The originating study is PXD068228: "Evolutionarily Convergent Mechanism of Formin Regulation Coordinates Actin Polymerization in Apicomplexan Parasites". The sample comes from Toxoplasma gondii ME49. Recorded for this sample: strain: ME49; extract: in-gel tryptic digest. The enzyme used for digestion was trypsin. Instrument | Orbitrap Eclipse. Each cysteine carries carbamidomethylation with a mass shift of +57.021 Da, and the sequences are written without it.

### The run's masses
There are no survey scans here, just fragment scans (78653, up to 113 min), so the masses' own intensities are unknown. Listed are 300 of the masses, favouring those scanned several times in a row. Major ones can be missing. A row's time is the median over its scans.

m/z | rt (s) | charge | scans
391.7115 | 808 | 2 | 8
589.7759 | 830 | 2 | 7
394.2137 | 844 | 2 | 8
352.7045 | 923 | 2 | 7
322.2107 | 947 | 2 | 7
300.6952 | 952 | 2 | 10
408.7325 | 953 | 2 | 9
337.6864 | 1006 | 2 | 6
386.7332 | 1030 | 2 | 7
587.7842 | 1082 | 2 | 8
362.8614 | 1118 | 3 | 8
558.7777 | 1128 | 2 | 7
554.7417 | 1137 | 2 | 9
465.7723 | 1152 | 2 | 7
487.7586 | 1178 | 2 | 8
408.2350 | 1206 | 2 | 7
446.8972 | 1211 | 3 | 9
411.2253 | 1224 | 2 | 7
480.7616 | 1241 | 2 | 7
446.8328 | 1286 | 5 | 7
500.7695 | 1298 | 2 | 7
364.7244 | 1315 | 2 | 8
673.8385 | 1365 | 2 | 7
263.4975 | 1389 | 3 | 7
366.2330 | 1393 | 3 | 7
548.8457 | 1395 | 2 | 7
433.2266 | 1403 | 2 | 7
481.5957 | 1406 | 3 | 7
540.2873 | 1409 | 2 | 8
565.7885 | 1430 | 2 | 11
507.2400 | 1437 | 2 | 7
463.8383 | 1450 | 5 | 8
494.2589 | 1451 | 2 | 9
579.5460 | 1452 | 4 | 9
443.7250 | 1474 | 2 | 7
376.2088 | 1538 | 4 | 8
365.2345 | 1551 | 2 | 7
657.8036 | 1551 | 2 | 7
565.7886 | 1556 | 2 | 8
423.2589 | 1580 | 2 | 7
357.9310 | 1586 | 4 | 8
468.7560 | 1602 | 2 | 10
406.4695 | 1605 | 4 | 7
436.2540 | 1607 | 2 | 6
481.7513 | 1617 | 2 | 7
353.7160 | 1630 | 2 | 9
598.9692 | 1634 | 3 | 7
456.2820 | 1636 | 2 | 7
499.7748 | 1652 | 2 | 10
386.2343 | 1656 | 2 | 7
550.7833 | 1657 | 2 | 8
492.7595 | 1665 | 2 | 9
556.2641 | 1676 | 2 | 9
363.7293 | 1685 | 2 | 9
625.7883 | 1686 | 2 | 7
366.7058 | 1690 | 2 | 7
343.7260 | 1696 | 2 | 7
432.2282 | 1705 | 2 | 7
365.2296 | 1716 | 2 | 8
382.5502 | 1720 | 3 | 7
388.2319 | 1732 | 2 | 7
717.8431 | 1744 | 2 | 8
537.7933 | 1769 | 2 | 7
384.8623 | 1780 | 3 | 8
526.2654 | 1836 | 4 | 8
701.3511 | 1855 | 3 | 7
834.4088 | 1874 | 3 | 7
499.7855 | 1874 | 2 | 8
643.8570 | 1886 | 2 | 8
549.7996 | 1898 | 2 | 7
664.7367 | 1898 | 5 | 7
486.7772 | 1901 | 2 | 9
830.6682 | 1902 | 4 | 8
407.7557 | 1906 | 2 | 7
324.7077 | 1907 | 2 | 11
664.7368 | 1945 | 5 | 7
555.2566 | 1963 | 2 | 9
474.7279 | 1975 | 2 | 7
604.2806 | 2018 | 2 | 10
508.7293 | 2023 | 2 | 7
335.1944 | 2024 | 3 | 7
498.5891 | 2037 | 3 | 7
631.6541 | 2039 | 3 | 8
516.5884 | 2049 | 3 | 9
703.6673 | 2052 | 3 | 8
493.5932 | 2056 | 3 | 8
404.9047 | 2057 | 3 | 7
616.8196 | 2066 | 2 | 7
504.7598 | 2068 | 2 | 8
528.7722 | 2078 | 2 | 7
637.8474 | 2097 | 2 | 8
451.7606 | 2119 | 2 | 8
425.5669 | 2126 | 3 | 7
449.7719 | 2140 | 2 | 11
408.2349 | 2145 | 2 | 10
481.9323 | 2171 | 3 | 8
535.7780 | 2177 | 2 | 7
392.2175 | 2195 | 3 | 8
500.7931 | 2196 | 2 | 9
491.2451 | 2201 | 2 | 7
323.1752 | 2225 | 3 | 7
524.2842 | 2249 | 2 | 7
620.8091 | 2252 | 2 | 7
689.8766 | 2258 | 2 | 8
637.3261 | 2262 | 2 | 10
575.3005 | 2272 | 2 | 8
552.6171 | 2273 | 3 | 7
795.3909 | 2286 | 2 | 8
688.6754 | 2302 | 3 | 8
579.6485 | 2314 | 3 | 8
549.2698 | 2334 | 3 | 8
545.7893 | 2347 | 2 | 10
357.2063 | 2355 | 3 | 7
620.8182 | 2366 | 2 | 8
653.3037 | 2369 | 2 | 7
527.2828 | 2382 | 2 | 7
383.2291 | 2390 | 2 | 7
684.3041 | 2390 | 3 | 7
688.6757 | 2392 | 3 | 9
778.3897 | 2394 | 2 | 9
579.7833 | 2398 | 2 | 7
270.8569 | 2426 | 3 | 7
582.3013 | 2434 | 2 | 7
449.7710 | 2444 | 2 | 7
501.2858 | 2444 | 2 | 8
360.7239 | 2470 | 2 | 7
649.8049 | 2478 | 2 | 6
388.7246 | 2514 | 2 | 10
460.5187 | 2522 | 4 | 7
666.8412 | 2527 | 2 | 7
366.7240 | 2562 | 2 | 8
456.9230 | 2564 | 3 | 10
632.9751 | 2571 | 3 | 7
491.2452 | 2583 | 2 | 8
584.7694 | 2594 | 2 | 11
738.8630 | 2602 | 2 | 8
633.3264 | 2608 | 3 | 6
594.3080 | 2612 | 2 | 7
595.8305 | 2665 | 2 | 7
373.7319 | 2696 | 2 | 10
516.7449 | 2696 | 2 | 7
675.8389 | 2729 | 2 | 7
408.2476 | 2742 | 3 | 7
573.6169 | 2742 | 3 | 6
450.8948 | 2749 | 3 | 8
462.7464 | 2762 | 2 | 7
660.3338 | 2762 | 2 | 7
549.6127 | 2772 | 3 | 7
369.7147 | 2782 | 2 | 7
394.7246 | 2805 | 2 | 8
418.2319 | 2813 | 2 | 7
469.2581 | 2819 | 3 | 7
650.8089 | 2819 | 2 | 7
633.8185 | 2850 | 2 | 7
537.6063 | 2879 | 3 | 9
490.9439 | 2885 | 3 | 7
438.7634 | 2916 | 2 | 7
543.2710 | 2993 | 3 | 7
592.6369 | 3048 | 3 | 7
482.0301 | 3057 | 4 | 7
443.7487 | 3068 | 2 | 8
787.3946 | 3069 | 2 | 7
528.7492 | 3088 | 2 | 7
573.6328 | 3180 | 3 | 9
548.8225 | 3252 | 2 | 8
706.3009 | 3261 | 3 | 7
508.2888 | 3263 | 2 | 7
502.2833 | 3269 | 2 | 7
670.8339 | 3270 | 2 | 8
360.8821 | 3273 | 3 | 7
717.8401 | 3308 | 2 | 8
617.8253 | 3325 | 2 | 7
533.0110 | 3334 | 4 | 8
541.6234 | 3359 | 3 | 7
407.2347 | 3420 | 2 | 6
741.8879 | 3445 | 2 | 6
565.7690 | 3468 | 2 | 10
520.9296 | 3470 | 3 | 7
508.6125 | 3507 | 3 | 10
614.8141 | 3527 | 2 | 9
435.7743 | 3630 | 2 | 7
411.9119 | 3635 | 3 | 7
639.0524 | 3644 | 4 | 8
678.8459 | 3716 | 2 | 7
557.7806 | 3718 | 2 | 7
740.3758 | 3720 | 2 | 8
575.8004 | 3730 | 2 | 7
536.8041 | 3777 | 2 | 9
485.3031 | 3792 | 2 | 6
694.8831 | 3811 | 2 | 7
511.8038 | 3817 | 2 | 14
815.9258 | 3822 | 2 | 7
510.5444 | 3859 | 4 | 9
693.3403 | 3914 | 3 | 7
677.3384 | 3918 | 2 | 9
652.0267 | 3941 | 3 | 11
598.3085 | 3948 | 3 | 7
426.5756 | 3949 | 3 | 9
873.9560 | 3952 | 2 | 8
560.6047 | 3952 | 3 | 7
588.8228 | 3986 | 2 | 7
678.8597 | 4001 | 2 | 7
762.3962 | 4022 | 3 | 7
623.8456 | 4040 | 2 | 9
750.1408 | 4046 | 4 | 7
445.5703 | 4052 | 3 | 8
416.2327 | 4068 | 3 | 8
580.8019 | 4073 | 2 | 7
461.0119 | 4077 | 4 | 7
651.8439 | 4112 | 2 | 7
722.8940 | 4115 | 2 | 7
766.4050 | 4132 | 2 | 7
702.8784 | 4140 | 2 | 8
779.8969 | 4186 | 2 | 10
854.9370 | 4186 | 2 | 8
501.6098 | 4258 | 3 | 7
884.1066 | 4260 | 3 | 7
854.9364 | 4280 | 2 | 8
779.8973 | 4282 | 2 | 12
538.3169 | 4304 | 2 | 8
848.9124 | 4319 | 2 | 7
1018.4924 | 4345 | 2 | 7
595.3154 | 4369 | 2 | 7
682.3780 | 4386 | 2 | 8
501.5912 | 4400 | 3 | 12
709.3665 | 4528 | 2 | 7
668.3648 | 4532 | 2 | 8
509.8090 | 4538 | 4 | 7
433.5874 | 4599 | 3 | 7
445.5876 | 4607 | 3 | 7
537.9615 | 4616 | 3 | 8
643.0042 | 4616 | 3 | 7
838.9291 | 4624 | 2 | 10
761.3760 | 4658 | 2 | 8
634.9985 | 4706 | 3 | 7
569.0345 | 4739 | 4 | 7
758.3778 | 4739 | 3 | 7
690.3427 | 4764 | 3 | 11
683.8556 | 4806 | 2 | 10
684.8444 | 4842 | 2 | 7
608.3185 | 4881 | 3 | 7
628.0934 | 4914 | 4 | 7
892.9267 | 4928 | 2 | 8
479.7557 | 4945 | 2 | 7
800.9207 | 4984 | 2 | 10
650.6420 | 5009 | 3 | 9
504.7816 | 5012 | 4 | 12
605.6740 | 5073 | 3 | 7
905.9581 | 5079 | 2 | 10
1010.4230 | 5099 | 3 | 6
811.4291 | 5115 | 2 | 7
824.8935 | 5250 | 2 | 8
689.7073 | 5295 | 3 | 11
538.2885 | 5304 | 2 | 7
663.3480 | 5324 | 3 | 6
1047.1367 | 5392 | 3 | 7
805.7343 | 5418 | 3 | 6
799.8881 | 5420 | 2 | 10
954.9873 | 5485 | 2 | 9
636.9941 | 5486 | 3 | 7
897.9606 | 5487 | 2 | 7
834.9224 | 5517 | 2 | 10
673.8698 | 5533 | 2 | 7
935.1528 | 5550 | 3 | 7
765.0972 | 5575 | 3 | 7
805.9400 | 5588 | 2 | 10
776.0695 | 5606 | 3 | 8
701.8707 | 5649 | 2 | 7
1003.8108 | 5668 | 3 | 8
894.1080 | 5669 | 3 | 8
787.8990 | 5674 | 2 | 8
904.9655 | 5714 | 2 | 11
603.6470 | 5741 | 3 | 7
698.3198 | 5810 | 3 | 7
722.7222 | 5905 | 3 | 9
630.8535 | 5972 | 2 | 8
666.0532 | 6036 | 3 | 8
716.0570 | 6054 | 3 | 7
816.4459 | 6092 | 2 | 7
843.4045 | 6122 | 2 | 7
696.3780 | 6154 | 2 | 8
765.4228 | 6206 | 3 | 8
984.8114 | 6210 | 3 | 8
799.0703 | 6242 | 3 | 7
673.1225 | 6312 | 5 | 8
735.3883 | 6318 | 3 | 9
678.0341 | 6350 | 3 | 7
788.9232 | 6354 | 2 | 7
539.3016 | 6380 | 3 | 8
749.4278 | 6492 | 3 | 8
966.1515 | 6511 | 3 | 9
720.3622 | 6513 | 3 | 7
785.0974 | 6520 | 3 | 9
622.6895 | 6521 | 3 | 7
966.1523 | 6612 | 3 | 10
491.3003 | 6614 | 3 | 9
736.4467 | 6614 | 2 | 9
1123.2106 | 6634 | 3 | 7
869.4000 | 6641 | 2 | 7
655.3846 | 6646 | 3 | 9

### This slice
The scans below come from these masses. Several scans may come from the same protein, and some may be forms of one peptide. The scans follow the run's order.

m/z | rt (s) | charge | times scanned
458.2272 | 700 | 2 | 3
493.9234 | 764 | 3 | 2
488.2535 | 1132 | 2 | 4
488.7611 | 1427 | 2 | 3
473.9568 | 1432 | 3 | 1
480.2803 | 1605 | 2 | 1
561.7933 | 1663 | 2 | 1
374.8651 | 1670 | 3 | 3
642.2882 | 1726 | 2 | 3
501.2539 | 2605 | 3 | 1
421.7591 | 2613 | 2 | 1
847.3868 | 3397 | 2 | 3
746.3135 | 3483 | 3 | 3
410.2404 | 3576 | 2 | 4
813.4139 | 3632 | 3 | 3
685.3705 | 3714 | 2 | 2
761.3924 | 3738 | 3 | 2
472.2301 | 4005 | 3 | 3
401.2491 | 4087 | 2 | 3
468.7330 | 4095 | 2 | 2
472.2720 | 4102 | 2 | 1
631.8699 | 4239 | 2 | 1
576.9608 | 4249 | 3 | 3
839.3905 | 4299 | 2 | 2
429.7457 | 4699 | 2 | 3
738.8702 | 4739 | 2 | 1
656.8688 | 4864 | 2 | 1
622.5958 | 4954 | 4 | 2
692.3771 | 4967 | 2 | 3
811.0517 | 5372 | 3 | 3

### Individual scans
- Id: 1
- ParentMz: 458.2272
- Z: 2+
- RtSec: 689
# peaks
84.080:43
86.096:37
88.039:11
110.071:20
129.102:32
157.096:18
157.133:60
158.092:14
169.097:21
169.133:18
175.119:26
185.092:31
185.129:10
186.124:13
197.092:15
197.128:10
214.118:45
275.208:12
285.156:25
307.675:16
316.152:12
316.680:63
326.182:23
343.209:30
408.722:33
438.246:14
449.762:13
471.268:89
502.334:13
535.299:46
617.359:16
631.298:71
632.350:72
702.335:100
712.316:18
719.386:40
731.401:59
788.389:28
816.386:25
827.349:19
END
Candidate sequences: {"VNACGAPAR": 0.99}
Explained peaks: 158.092 -> y1-17, 175.119 -> y1, 186.124 -> a2, 197.092 -> b2-17, 214.118 -> b2, 285.156 -> b3, 316.152 -> y6^2+, 326.182 -> y3-17, 343.209 -> y3, 471.268 -> y5, 631.298 -> y6, 702.335 -> y7, 816.386 -> y8

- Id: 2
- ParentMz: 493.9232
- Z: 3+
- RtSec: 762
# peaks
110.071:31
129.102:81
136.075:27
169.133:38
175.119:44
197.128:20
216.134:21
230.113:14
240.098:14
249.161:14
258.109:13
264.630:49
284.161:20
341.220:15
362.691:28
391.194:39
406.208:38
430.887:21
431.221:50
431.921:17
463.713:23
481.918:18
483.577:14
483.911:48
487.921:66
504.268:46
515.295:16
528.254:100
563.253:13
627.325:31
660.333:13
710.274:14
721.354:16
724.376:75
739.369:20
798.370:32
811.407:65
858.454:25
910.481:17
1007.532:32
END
Candidate sequences: {"QESKPVSPVHTDR": 0.99}
Explained peaks: 110.071 -> imm(H), 169.133 -> internal PV-28, 175.119 -> y1, 197.128 -> internal PV, 216.134 -> internal SK, 230.113 -> a2, 240.098 -> b2-18, 258.109 -> b2, 264.630 -> y4^2+, 284.161 -> internal PVS, 362.691 -> y6^2+, 391.194 -> y3, 406.208 -> y7^2+, 487.921 -> prec-18^3+, 504.268 -> y9^2+, 528.254 -> y4, 627.325 -> y5, 724.376 -> y6, 739.369 -> b7-17, 811.407 -> y7, 910.481 -> y8, 1007.532 -> y9

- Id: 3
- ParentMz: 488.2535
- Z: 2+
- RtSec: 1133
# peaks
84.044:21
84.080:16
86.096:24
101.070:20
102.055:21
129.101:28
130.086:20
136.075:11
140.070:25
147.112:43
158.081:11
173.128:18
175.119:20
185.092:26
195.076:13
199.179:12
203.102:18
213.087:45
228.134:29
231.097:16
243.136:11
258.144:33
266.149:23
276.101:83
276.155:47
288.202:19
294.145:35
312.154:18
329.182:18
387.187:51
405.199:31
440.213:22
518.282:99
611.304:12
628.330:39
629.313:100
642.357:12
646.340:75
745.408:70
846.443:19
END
Candidate sequences: {"ETVQLEEK": 0.99}
Explained peaks: 84.044 -> imm(E-18), 84.080 -> imm(K-17), 86.096 -> imm(L/I), 101.070 -> imm(Q), 102.055 -> a1, 129.101 -> y1-18, 130.086 -> y1-17, 147.112 -> y1, 203.102 -> a2, 213.087 -> b2-18, 228.134 -> internal VQ, 231.097 -> b2, 243.136 -> internal LE, 258.144 -> y2-18, 276.155 -> y2, 312.154 -> b3-18, 329.182 -> internal TVQ, 387.187 -> y3-18, 405.199 -> y3, 440.213 -> b4-18, 518.282 -> y4, 628.330 -> y5-18, 629.313 -> y5-17, 646.340 -> y5, 745.408 -> y6

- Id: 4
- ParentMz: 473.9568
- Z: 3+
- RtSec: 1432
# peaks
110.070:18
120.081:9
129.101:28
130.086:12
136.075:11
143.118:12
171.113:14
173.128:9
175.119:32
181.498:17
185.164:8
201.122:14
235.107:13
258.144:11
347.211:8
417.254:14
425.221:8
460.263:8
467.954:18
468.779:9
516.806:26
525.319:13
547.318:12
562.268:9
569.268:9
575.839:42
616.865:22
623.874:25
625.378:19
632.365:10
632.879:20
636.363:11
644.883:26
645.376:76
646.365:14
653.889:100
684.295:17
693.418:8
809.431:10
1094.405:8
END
Candidate sequences: {"IGSIISRPPRPAR": 0.99}
Explained peaks: 143.118 -> a2, 171.113 -> b2, 173.128 -> internal SI-28, 175.119 -> y1, 201.122 -> internal SI, 258.144 -> b3, 347.211 -> y6^2+, 417.254 -> y11^3+, 460.263 -> y8-17^2+, 467.954 -> prec-18^3+, 468.779 -> y8^2+, 516.806 -> y9-17^2+, 525.319 -> y9^2+, 616.865 -> y11-17^2+, 625.378 -> y11^2+, 644.883 -> y12-18^2+, 645.376 -> y12-17^2+, 653.889 -> y12^2+, 693.418 -> y6

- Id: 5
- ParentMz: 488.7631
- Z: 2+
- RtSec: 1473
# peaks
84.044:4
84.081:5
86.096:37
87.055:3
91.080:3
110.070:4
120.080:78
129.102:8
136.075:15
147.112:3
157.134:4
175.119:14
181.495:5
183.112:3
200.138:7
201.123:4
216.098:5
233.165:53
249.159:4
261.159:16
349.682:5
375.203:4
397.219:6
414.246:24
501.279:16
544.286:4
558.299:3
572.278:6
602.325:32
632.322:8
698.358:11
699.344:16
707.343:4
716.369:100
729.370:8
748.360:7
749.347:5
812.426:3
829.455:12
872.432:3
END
Candidate sequences: {"FLNTSPAAR": 0.99}
Explained peaks: 86.096 -> imm(L/I), 87.055 -> imm(N), 120.080 -> imm(F), 175.119 -> y1, 216.098 -> internal NT, 233.165 -> a2, 261.159 -> b2, 349.682 -> y7-18^2+, 375.203 -> b3, 397.219 -> y4-17, 414.246 -> y4, 501.279 -> y5, 602.325 -> y6, 698.358 -> y7-18, 699.344 -> y7-17, 716.369 -> y7, 812.426 -> y8-17, 829.455 -> y8

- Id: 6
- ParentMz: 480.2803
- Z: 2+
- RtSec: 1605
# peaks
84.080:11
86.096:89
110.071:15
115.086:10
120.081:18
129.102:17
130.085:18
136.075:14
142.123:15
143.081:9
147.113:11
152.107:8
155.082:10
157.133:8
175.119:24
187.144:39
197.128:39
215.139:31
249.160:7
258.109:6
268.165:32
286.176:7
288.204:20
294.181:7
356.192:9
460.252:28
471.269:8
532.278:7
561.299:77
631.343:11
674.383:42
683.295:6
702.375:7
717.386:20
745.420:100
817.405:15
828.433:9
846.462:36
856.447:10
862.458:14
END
Candidate sequences: {"LTALTSPTR": 0.99}
Explained peaks: 86.096 -> imm(L/I), 175.119 -> y1, 187.144 -> a2, 197.128 -> b2-18, 215.139 -> b2, 268.165 -> b3-18, 286.176 -> b3, 356.192 -> y3-17, 460.252 -> y4, 471.269 -> prec-18^2+, 561.299 -> y5, 674.383 -> y6, 745.420 -> y7, 846.462 -> y8

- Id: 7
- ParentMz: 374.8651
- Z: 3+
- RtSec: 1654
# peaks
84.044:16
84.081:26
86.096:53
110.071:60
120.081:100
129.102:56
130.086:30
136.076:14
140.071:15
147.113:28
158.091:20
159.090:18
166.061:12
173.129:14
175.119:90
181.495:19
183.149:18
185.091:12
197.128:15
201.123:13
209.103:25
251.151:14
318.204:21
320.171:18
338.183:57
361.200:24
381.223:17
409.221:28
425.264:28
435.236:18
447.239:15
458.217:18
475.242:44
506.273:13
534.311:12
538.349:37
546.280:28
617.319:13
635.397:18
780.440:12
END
Candidate sequences: {"SIHAPAANWR": 0.99}
Explained peaks: 86.096 -> imm(L/I), 110.071 -> imm(H), 158.091 -> y1-17, 159.090 -> imm(W), 173.129 -> a2, 175.119 -> y1, 201.123 -> b2, 209.103 -> internal HA, 251.151 -> internal IH, 320.171 -> b3-18, 338.183 -> b3, 361.200 -> y2, 381.223 -> a4, 409.221 -> b4, 458.217 -> y3-17, 475.242 -> y3, 506.273 -> b5, 546.280 -> y4, 617.319 -> y5

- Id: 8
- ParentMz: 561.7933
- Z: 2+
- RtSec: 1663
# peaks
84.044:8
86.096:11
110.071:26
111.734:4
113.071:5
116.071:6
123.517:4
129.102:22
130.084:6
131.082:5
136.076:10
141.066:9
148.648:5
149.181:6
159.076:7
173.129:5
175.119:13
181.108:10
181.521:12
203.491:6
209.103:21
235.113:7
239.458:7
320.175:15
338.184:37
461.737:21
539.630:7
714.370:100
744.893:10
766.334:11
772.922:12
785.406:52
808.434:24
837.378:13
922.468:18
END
Candidate sequences: {"SIHAPAANWR": 0.90}
Explained peaks: 86.096 -> imm(L/I), 110.071 -> imm(H), 173.129 -> a2, 175.119 -> y1, 181.108 -> internal HA-28, 209.103 -> internal HA, 320.175 -> b3-18, 338.184 -> b3, 461.737 -> y8^2+, 714.370 -> y6, 785.406 -> y7, 922.468 -> y8

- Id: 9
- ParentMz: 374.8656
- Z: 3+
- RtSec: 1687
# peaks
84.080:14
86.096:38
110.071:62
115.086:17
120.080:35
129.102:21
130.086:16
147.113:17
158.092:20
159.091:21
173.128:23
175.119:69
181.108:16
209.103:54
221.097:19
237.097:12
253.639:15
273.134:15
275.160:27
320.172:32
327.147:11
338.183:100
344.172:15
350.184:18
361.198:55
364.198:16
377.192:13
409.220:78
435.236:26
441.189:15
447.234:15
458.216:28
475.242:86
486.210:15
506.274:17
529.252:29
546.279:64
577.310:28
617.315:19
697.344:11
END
The same precursor as scan 7. Recurring here: scan 7's b3, b4, b5, y1, y2, y3, y4 and y5.
Candidate sequences: {"SIHAPAANWR": 0.99}
Explained peaks: 86.096 -> imm(L/I), 110.071 -> imm(H), 158.092 -> y1-17, 159.091 -> imm(W), 173.128 -> a2, 175.119 -> y1, 181.108 -> internal HA-28, 209.103 -> internal HA, 253.639 -> b5^2+, 320.172 -> b3-18, 338.183 -> b3, 344.172 -> y2-17, 361.198 -> y2, 377.192 -> internal HAPA, 409.220 -> b4, 458.216 -> y3-17, 475.242 -> y3, 506.274 -> b5, 529.252 -> y4-17, 546.279 -> y4, 577.310 -> b6, 617.315 -> y5, 697.344 -> y6-17

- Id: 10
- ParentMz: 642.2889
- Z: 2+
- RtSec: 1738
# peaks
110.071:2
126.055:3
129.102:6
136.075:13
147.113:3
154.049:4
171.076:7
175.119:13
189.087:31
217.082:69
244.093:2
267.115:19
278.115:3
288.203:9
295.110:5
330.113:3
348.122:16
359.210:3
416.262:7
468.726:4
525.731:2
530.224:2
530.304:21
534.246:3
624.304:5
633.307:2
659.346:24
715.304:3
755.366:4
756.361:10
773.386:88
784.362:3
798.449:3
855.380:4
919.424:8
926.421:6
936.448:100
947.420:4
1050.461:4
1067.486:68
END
Candidate sequences: {"SEMYNENQLR": 0.99}
Explained peaks: 136.075 -> imm(Y), 175.119 -> y1, 189.087 -> a2, 217.082 -> b2, 244.093 -> internal NE, 267.115 -> internal MY-28, 278.115 -> internal YN, 288.203 -> y2, 295.110 -> internal MY, 330.113 -> b3-18, 348.122 -> b3, 416.262 -> y3, 468.726 -> y7^2+, 525.731 -> y8-17^2+, 530.304 -> y4, 534.246 -> y8^2+, 659.346 -> y5, 755.366 -> y6-18, 756.361 -> y6-17, 773.386 -> y6, 919.424 -> y7-17, 936.448 -> y7, 1050.461 -> y8-17, 1067.486 -> y8

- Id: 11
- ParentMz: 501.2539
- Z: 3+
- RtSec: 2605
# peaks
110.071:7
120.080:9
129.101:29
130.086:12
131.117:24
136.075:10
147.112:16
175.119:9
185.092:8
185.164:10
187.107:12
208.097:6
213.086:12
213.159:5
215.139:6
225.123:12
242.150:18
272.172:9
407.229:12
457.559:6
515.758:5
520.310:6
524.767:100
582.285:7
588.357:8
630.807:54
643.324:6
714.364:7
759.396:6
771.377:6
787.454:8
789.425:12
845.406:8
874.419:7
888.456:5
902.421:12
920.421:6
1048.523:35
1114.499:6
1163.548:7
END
Candidate sequences: {"LQPDPERFPSGMK": 0.90}
Explained peaks: 120.080 -> imm(F), 129.101 -> y1-18, 130.086 -> y1-17, 147.112 -> y1, 185.092 -> internal PS, 213.086 -> internal PD, 225.123 -> b2-17, 242.150 -> b2, 515.758 -> y9-18^2+, 524.767 -> y9^2+, 582.285 -> y10^2+, 630.807 -> y11^2+, 1048.523 -> y9, 1163.548 -> y10

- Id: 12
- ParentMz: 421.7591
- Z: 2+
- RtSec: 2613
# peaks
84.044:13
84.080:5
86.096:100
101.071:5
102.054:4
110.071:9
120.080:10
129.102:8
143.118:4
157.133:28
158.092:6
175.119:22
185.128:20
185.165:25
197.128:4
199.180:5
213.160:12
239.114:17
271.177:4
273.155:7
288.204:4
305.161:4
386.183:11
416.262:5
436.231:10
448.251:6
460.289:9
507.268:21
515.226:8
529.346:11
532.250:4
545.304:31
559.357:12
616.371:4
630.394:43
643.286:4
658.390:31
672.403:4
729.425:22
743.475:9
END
Candidate sequences: {"LAELQLR": 0.95}
Explained peaks: 84.044 -> imm(E-18), 86.096 -> imm(L/I), 101.071 -> imm(Q), 102.054 -> imm(E), 157.133 -> a2, 158.092 -> y1-17, 175.119 -> y1, 185.128 -> b2, 271.177 -> y2-17, 288.204 -> y2, 416.262 -> y3, 529.346 -> y4, 658.390 -> y5, 729.425 -> y6
Likely also present: THFEQIANFR, charge 3, m/z 421.55; its peaks: 239.114 -> b2, 386.183 -> b3, 436.231 -> y3, 507.268 -> y4, 515.226 -> b4, 643.286 -> b5

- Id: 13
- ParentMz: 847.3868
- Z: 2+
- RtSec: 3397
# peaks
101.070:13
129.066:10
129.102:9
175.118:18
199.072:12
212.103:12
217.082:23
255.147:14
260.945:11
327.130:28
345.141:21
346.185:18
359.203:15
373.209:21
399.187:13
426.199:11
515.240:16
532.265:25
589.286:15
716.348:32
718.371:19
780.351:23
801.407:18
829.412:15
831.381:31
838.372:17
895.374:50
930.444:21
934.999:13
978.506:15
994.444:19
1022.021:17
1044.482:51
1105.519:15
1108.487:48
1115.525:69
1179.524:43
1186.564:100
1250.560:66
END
Candidate sequences: {"GATDVAANVDTM(+15.99)WGNR": 0.99}
Explained peaks: 101.070 -> a2, 129.066 -> b2, 175.118 -> y1, 199.072 -> internal TD-18, 212.103 -> b3-18, 217.082 -> internal TD, 327.130 -> b4-18, 345.141 -> b4, 346.185 -> y3, 426.199 -> b5-18, 532.265 -> y4, 716.348 -> y6-64, 780.351 -> y6, 831.381 -> y7-64, 838.372 -> prec-18^2+, 895.374 -> y7, 930.444 -> y8-64, 994.444 -> y8, 1044.482 -> y9-64, 1108.487 -> y9, 1115.525 -> y10-64, 1179.524 -> y10, 1186.564 -> y11-64, 1250.560 -> y11

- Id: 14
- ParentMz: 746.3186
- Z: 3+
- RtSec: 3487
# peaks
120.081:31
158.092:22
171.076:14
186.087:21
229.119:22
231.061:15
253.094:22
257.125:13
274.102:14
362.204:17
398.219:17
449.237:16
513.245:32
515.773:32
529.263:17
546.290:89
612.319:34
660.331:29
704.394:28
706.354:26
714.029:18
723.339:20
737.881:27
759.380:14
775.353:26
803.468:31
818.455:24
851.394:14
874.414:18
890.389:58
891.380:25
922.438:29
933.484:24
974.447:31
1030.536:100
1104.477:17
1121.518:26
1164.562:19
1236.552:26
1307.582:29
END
Candidate sequences: {"FLHDVFDDDNEDDNPSNTK": 0.90}
Explained peaks: 120.081 -> imm(F), 257.125 -> b4^2+, 362.204 -> y3, 398.219 -> b3, 449.237 -> y4, 513.245 -> b4, 529.263 -> y5-17, 546.290 -> y5, 612.319 -> b5, 660.331 -> y6, 759.380 -> b6, 775.353 -> y7, 874.414 -> b7, 890.389 -> y8, 1104.477 -> b9

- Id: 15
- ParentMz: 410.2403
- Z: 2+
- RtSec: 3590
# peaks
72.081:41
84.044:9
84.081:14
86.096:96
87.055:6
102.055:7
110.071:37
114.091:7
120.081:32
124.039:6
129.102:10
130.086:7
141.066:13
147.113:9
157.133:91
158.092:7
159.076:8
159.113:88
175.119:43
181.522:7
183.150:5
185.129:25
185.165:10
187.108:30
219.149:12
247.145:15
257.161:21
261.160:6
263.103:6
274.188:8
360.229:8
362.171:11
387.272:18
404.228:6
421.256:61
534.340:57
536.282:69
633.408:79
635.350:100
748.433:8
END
Candidate sequences: {"ALVDFVR": 0.99}
Explained peaks: 72.081 -> imm(V), 86.096 -> imm(L/I), 120.081 -> imm(F), 157.133 -> a2, 158.092 -> y1-17, 175.119 -> y1, 185.129 -> b2, 219.149 -> internal FV-28, 247.145 -> internal FV, 257.161 -> y2-17, 263.103 -> internal DF, 274.188 -> y2, 362.171 -> internal VDF, 404.228 -> y3-17, 421.256 -> y3, 536.282 -> y4, 635.350 -> y5, 748.433 -> y6

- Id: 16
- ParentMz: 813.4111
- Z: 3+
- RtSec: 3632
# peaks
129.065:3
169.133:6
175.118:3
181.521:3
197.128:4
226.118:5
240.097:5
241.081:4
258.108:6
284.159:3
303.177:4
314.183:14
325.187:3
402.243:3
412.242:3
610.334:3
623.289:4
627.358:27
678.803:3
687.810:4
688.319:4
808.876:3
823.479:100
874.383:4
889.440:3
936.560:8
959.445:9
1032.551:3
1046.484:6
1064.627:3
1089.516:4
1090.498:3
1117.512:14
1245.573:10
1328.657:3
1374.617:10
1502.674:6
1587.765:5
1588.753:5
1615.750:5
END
Candidate sequences: {"STIQDREESAQEQLPVPQVAGR": 0.99}
Explained peaks: 129.065 -> internal AG, 169.133 -> internal PV-28, 175.118 -> y1, 197.128 -> internal PV, 226.118 -> internal PQ, 240.097 -> internal QE-18, 258.108 -> internal QE, 284.159 -> b3-18, 303.177 -> y3, 314.183 -> y6^2+, 325.187 -> internal VPQ, 402.243 -> y4, 412.242 -> y8^2+, 610.334 -> y6-17, 623.289 -> b11^2+, 627.358 -> y6, 678.803 -> b12-18^2+, 687.810 -> b12^2+, 823.479 -> y8, 936.560 -> y9, 959.445 -> b8, 1046.484 -> b9, 1064.627 -> y10, 1089.516 -> a10, 1117.512 -> b10, 1245.573 -> b11, 1374.617 -> b12, 1502.674 -> b13, 1587.765 -> a14, 1615.750 -> b14

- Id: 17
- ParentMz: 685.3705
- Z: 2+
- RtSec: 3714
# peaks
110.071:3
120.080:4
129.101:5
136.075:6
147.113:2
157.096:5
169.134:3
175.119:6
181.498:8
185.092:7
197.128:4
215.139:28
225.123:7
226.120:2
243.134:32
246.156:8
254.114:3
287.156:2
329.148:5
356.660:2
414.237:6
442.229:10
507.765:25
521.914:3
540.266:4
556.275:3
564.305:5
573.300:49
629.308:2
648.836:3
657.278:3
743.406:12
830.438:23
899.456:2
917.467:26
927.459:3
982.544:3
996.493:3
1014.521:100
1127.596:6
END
Candidate sequences: {"ELLPSSGIPTEAR": 0.99}
Explained peaks: 157.096 -> internal PS-28, 175.119 -> y1, 185.092 -> internal PS, 215.139 -> a2, 225.123 -> b2-18, 243.134 -> b2, 246.156 -> y2, 329.148 -> internal PSSG, 442.229 -> internal PSSGI, 507.765 -> y10^2+, 556.275 -> y5-17, 564.305 -> y11^2+, 573.300 -> y5, 743.406 -> y7, 830.438 -> y8, 899.456 -> y9-18, 917.467 -> y9, 1014.521 -> y10, 1127.596 -> y11

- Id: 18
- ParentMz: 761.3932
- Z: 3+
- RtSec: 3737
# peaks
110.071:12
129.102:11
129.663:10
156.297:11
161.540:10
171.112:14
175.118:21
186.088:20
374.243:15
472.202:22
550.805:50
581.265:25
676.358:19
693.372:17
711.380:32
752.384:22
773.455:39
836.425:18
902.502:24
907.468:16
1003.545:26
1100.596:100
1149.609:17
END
Candidate sequences: {"ANAGAGGVLPSSAEPTEGQLTVQK": 0.90}
Explained peaks: 129.102 -> y1-18, 186.088 -> b2, 374.243 -> y3, 472.202 -> internal PSSAE, 550.805 -> y10^2+, 581.265 -> b8-17, 693.372 -> b9-18, 711.380 -> b9, 773.455 -> y7, 902.502 -> y8, 1003.545 -> y9, 1100.596 -> y10

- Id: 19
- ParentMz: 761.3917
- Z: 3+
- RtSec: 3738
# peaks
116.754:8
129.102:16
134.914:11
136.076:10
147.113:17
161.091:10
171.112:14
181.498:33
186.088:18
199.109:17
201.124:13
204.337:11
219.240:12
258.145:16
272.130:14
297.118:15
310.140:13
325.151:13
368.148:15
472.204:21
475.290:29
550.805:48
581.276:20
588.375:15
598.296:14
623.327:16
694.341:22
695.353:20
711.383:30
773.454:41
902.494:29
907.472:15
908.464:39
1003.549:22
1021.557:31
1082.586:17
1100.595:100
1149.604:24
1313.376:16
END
The same precursor as scan 18 and at about the same time. The peaks in common include that scan's b2, b9, y7, y8, y9, y10 and y10^2+.
Candidate sequences: {"ANAGAGGVLPSSAEPTEGQLTVQK": 0.90}
Explained peaks: 129.102 -> y1-18, 147.113 -> y1, 171.112 -> internal PT-28, 186.088 -> b2, 199.109 -> internal PT, 201.124 -> internal TV, 258.145 -> y2-17, 297.118 -> b4-17, 472.204 -> internal PSSAE, 475.290 -> y4, 550.805 -> y10^2+, 581.276 -> b8-17, 588.375 -> y5, 598.296 -> b8, 694.341 -> b9-17, 711.383 -> b9, 773.454 -> y7, 902.494 -> y8, 1003.549 -> y9, 1082.586 -> y10-18, 1100.595 -> y10

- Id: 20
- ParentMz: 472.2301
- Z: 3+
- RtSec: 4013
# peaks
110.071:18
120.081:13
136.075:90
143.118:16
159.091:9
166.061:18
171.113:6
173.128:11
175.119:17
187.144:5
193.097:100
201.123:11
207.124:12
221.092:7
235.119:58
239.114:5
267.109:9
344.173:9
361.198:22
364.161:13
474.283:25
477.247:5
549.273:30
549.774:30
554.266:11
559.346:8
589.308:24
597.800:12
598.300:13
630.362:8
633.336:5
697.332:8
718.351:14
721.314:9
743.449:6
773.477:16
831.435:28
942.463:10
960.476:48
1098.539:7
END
Candidate sequences: {"GYPHEIEDIWR": 0.99}
Explained peaks: 110.071 -> imm(H), 136.075 -> imm(Y), 159.091 -> imm(W), 175.119 -> y1, 193.097 -> a2, 207.124 -> internal PH-28, 221.092 -> b2, 235.119 -> internal PH, 239.114 -> internal HE-28, 267.109 -> internal HE, 344.173 -> y2-17, 361.198 -> y2, 364.161 -> internal PHE, 474.283 -> y3, 477.247 -> internal PHEI, 549.273 -> y8^2+, 549.774 -> y8^2+ isotope, 589.308 -> y4, 597.800 -> y9^2+, 598.300 -> y9^2+ isotope, 697.332 -> b6, 718.351 -> y5, 721.314 -> internal PHEIED, 831.435 -> y6, 942.463 -> y7-18, 960.476 -> y7

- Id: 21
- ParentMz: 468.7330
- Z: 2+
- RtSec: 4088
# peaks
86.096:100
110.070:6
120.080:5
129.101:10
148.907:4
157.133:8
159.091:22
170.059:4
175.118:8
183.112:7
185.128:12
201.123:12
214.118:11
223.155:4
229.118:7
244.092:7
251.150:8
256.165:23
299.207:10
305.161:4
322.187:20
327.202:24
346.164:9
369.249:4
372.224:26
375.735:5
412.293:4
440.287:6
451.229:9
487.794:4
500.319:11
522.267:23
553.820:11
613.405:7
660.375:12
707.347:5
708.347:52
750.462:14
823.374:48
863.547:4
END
Candidate sequences: {"IDWAEFR": 0.99}
Explained peaks: 86.096 -> imm(L/I), 120.080 -> imm(F), 159.091 -> imm(W), 175.118 -> y1, 201.123 -> a2, 229.118 -> b2, 305.161 -> y2-17, 322.187 -> y2, 346.164 -> y5-17^2+, 451.229 -> y3, 522.267 -> y4, 708.347 -> y5, 823.374 -> y6

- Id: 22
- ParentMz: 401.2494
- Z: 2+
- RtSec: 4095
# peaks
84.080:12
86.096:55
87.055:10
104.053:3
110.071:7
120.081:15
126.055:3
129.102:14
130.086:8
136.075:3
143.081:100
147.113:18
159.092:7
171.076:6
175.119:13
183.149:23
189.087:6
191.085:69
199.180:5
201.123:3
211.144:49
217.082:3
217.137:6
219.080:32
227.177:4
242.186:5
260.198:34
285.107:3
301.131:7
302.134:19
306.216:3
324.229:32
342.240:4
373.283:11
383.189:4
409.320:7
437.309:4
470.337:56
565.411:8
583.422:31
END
Candidate sequences: {"SMLPLLK": 0.99}
Explained peaks: 84.080 -> imm(K-17), 86.096 -> imm(L/I), 104.053 -> imm(M), 129.102 -> y1-18, 130.086 -> y1-17, 147.113 -> y1, 183.149 -> internal LP-28, 191.085 -> a2, 199.180 -> internal LL-28, 211.144 -> internal LP, 219.080 -> b2, 227.177 -> internal LL, 242.186 -> y2-18, 260.198 -> y2, 324.229 -> internal LPL, 373.283 -> y3, 470.337 -> y4, 583.422 -> y5

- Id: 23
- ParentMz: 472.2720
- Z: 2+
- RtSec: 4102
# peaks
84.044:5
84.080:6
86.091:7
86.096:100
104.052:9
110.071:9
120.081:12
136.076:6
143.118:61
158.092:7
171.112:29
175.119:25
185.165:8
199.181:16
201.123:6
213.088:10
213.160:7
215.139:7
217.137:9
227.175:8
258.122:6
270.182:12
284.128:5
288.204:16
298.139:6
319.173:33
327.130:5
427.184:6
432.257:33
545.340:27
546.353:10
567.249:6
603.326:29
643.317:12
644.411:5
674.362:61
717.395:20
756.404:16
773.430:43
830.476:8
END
Candidate sequences: {"GIVAWELR": 0.99}
Explained peaks: 84.044 -> imm(E-18), 86.096 -> imm(L/I), 143.118 -> a2, 158.092 -> y1-17, 171.112 -> b2, 175.119 -> y1, 185.165 -> internal IV-28, 213.160 -> internal IV, 258.122 -> internal AW, 270.182 -> b3, 288.204 -> y2, 603.326 -> y4, 674.362 -> y5, 756.404 -> y6-17, 773.430 -> y6
Likely also present: GGPDVDASAVILGSR, charge 3, m/z 471.92; its peaks: 319.173 -> y3, 327.130 -> b4, 432.257 -> y4, 545.340 -> y5, 644.411 -> y6

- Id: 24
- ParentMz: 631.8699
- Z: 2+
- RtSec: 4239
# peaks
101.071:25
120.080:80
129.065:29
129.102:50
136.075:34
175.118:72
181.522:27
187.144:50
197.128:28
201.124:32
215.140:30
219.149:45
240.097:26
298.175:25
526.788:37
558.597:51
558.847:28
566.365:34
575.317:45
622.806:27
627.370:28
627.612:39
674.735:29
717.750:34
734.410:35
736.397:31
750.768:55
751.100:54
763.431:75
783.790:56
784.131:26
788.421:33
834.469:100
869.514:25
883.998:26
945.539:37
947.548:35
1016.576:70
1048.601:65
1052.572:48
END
Candidate sequences: {"LTTLASTLSLSR": 0.99}
Explained peaks: 175.118 -> y1, 187.144 -> a2, 197.128 -> b2-18, 215.140 -> b2, 298.175 -> b3-18, 575.317 -> y11^2+, 763.431 -> y7, 834.469 -> y8, 947.548 -> y9, 1048.601 -> y10

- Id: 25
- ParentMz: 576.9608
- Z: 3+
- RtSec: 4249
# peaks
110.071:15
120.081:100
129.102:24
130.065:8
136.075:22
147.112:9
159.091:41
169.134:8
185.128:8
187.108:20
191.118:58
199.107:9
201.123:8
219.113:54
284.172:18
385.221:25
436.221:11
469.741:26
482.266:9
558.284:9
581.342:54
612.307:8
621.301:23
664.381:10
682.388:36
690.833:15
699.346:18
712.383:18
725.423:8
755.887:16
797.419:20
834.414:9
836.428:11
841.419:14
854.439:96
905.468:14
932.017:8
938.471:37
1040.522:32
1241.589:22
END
Candidate sequences: {"FAIGVSNWGDTPVTHK": 0.99}
Explained peaks: 110.071 -> imm(H), 120.081 -> imm(F), 129.102 -> y1-18, 147.112 -> y1, 159.091 -> imm(W), 185.128 -> internal AI, 187.108 -> internal VS, 191.118 -> a2, 199.107 -> internal TP, 201.123 -> internal VT, 219.113 -> b2, 284.172 -> y2, 385.221 -> y3, 581.342 -> y5, 621.301 -> y11^2+, 664.381 -> y6-18, 682.388 -> y6, 690.833 -> y13-17^2+, 699.346 -> y13^2+, 755.887 -> y14^2+, 797.419 -> y7, 836.428 -> y8-18, 854.439 -> y8, 1040.522 -> y9, 1241.589 -> y11

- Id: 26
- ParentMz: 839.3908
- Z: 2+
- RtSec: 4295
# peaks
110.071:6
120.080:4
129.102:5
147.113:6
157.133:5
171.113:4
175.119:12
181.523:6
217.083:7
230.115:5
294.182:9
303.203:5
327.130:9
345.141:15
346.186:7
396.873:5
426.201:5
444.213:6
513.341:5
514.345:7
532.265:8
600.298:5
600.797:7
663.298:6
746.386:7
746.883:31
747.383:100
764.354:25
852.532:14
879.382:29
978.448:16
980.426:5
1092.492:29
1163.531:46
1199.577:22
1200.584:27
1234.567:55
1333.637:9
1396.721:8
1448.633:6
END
Compared with scan 13, this peptide measures about 15.99 Da lighter. Recurring here: scan 13's b4, y1, y3 and y4. Moved by the same mass: scan 13's y6 to 764.354, y7 to 879.382, y8 to 978.448, y9 to 1092.492, y10 to 1163.531.
Candidate sequences: {"GATDVAANVDTMWGNR": 0.99}
Explained peaks: 171.113 -> internal VA, 175.119 -> y1, 217.083 -> internal TD, 230.115 -> b3, 327.130 -> b4-18, 345.141 -> b4, 346.186 -> y3, 426.201 -> b5-18, 444.213 -> b5, 532.265 -> y4, 663.298 -> y5, 764.354 -> y6, 879.382 -> y7, 978.448 -> y8, 1092.492 -> y9, 1163.531 -> y10, 1234.567 -> y11, 1333.637 -> y12

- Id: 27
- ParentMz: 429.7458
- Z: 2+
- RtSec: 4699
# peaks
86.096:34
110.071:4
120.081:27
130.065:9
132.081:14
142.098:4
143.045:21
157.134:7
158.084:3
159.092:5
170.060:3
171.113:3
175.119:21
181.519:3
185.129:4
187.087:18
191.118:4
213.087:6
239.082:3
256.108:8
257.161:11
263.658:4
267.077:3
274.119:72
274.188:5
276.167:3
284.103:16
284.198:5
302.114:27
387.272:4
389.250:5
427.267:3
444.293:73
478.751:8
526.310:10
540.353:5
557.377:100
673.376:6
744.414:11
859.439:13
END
Candidate sequences: {"DWLGIVR": 0.99}
Explained peaks: 86.096 -> imm(L/I), 159.092 -> imm(W), 171.113 -> internal LG, 175.119 -> y1, 257.161 -> y2-17, 274.119 -> a2, 274.188 -> y2, 284.103 -> b2-18, 284.198 -> internal LGI, 302.114 -> b2, 387.272 -> y3, 427.267 -> y4-17, 444.293 -> y4, 540.353 -> y5-17, 557.377 -> y5
Likely also present: LAFPDAFHLTR, charge 3, m/z 429.90; its peaks: 185.129 -> b2, 276.167 -> y2, 389.250 -> y3, 526.310 -> y4, 673.376 -> y5, 744.414 -> y6, 859.439 -> y7

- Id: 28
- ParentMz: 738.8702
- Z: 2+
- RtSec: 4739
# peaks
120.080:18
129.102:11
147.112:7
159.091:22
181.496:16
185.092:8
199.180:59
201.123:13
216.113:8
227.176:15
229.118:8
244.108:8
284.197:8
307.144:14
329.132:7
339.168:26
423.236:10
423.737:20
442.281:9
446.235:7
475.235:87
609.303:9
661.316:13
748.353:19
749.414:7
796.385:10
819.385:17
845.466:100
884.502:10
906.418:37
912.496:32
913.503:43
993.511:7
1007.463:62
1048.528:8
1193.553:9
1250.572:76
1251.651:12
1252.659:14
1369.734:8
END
Candidate sequences: {"LIGWTSASWPACK": 0.99}
Explained peaks: 129.102 -> y1-18, 147.112 -> y1, 159.091 -> imm(W), 199.180 -> a2, 216.113 -> internal GW-28, 227.176 -> b2, 244.108 -> internal GW, 284.197 -> b3, 307.144 -> y2, 329.132 -> internal PAC, 475.235 -> y4, 661.316 -> y5, 748.353 -> y6, 819.385 -> y7, 906.418 -> y8, 1007.463 -> y9, 1193.553 -> y10, 1250.572 -> y11

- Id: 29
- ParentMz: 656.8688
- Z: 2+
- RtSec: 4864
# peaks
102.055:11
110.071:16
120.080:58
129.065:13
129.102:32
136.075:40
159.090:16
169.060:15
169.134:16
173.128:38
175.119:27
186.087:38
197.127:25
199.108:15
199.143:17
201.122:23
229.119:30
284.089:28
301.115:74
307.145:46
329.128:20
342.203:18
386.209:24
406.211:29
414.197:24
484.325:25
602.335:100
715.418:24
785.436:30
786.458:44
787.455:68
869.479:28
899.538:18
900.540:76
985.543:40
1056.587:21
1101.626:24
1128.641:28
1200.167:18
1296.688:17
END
Candidate sequences: {"GQDLLALPVVCK": 0.99}
Explained peaks: 129.102 -> y1-18, 169.060 -> b2-17, 186.087 -> b2, 284.089 -> b3-17, 301.115 -> b3, 307.145 -> y2, 342.203 -> internal DLL, 406.211 -> y3, 414.197 -> b4, 602.335 -> y5, 715.418 -> y6, 786.458 -> y7, 899.538 -> y8

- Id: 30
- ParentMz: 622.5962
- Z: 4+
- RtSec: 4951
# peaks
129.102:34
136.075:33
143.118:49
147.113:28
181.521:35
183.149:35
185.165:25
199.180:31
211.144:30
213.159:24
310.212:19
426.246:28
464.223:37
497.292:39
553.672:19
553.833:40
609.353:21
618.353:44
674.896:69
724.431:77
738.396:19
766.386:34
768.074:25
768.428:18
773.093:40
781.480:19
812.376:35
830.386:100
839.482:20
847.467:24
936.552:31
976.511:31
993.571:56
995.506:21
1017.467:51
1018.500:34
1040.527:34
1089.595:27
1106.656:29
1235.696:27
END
Candidate sequences: {"GIM(+15.99)RPDGSPLVIELGPHETVLLK": 0.99}
Explained peaks: 129.102 -> y1-18, 143.118 -> a2, 147.113 -> y1, 183.149 -> internal PL-28, 185.165 -> internal LV-28, 211.144 -> internal PL, 213.159 -> internal LV, 310.212 -> internal PLV, 464.223 -> b9^2+, 497.292 -> y9^2+, 553.833 -> y10^2+, 609.353 -> y11-18^2+, 618.353 -> y11^2+, 674.896 -> y12^2+, 724.431 -> y13^2+, 766.386 -> b8-64, 773.093 -> y21^3+, 812.376 -> b8-18, 830.386 -> b8, 936.552 -> y8, 993.571 -> y9, 1040.527 -> b10, 1106.656 -> y10, 1235.696 -> y11

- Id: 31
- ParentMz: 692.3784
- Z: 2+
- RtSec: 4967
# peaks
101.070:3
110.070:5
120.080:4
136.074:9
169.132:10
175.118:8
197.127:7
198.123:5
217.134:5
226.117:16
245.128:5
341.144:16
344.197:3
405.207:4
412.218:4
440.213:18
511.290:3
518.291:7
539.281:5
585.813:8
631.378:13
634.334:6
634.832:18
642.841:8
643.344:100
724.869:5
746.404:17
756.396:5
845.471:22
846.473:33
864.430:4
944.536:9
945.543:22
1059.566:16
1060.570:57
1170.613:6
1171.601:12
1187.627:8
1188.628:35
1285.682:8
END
Candidate sequences: {"VPQDVVDILTER": 0.99}
Explained peaks: 101.070 -> imm(Q), 169.132 -> a2, 175.118 -> y1, 197.127 -> b2, 341.144 -> internal PQD, 405.207 -> y3, 412.218 -> a4, 440.213 -> b4, 511.290 -> a5, 518.291 -> y4, 539.281 -> b5, 631.378 -> y5, 634.334 -> y11-17^2+, 642.841 -> y11^2+, 746.404 -> y6, 845.471 -> y7, 944.536 -> y8, 1059.566 -> y9, 1170.613 -> y10-17, 1187.627 -> y10

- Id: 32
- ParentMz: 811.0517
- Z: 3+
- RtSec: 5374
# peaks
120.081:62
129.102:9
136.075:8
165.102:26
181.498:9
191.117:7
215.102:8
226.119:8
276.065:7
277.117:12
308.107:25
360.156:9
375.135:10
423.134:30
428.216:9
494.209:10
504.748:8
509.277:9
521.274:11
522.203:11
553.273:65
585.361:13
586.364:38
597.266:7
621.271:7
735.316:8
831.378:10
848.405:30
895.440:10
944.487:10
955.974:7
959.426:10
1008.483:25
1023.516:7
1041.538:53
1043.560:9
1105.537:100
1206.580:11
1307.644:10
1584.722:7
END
Candidate sequences: {"FCDVVNIFETTPPTWDSM(+15.99)KK": 0.99}
Explained peaks: 120.081 -> imm(F), 129.102 -> y1-18, 215.102 -> internal DV, 276.065 -> internal CD, 277.117 -> internal FE, 308.107 -> b2, 375.135 -> internal CDV, 423.134 -> b3, 428.216 -> internal DVVN, 494.209 -> a4, 504.748 -> y8^2+, 509.277 -> y4, 521.274 -> y9-64^2+, 522.203 -> b4, 553.273 -> y9^2+, 597.266 -> internal PPTWD, 621.271 -> b5, 735.316 -> b6, 831.378 -> b7-17, 848.405 -> b7, 944.487 -> y8-64, 1008.483 -> y8, 1041.538 -> y9-64, 1105.537 -> y9, 1206.580 -> y10, 1307.644 -> y11

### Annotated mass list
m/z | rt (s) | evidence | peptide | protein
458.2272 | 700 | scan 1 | VNACGAPAR | Alpha-galactosidase (S8FD94)
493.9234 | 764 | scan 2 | QESKPVSPVHTDR | Alpha-galactosidase (S8FD94)
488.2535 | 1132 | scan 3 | ETVQLEEK | Alpha-galactosidase (S8FD94)
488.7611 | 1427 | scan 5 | FLNTSPAAR | Uncharacterized protein (S8GUD6)
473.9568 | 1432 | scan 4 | IGSIISRPPRPAR | Alpha-galactosidase (S8FD94)
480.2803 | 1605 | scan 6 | LTALTSPTR | Uncharacterized protein (S8GUD6)
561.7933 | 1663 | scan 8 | SIHAPAANWR | Alpha-galactosidase (S8FD94)
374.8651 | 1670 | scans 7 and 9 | SIHAPAANWR | Alpha-galactosidase (S8FD94)
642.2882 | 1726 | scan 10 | SEMYNENQLR | Alpha-galactosidase (S8FD94)
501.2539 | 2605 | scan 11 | LQPDPERFPSGMK | Alpha-galactosidase (S8FD94)
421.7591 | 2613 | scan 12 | LAELQLR | Uncharacterized protein (S8GUD6)
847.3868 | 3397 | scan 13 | GATDVAANVDTM(+15.99)WGNR | Alpha-galactosidase (S8FD94)
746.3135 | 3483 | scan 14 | FLHDVFDDDNEDDNPSNTK | Alpha-galactosidase (S8FD94)
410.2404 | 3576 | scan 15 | ALVDFVR | Alpha-galactosidase (S8FD94)
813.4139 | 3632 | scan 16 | STIQDREESAQEQLPVPQVAGR | Alpha-galactosidase (S8FD94)
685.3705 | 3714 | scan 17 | ELLPSSGIPTEAR | Uncharacterized protein (S8GUD6)
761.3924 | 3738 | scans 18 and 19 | ANAGAGGVLPSSAEPTEGQLTVQK | Uncharacterized protein (S8GUD6)
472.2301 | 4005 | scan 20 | GYPHEIEDIWR | Alpha-galactosidase (S8FD94)
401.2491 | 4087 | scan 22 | SMLPLLK | Alpha-galactosidase (S8FD94)
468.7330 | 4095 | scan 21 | IDWAEFR | Alpha-galactosidase (S8FD94)
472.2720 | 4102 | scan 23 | GIVAWELR | Uncharacterized protein (S8GUD6)
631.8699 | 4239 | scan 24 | LTTLASTLSLSR | Uncharacterized protein (S8GUD6)
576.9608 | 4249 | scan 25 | FAIGVSNWGDTPVTHK | Alpha-galactosidase (S8FD94)
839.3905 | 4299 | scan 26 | GATDVAANVDTMWGNR | Alpha-galactosidase (S8FD94)
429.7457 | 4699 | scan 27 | DWLGIVR | Alpha-galactosidase (S8FD94)
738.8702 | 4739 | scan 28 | LIGWTSASWPACK | Alpha-galactosidase (S8FD94)
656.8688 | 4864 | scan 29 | GQDLLALPVVCK | Uncharacterized protein (S8GUD6)
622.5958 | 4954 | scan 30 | GIM(+15.99)RPDGSPLVIELGPHETVLLK | Alpha-galactosidase (S8FD94)
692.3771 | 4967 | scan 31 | VPQDVVDILTER | Alpha-galactosidase (S8FD94)
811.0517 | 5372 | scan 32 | FCDVVNIFETTPPTWDSM(+15.99)KK | Alpha-galactosidase (S8FD94)

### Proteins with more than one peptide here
- Scans 1, 2, 3, 4, 7, 8, 9, 10, 11, 13, 14, 15, 16, 20, 21, 22, 25, 26, 27, 28, 30, 31 and 32: 20 peptides of Alpha-galactosidase (TGME49_254880, S8FD94). These scans cover residues 56-125, 161-180, 225-243, 289-308, 373-400, 419-459, 464-508 and 559-571 of its 747 residues.
- Scans 5, 6, 12, 17, 18, 19, 23, 24 and 29: 8 peptides of Uncharacterized protein (TGME49_297890, S8GUD6). These scans cover residues 185-196, 257-268, 493-516, 522-530, 655-667, 958-964, 982-990 and 1439-1446 of its 1547 residues.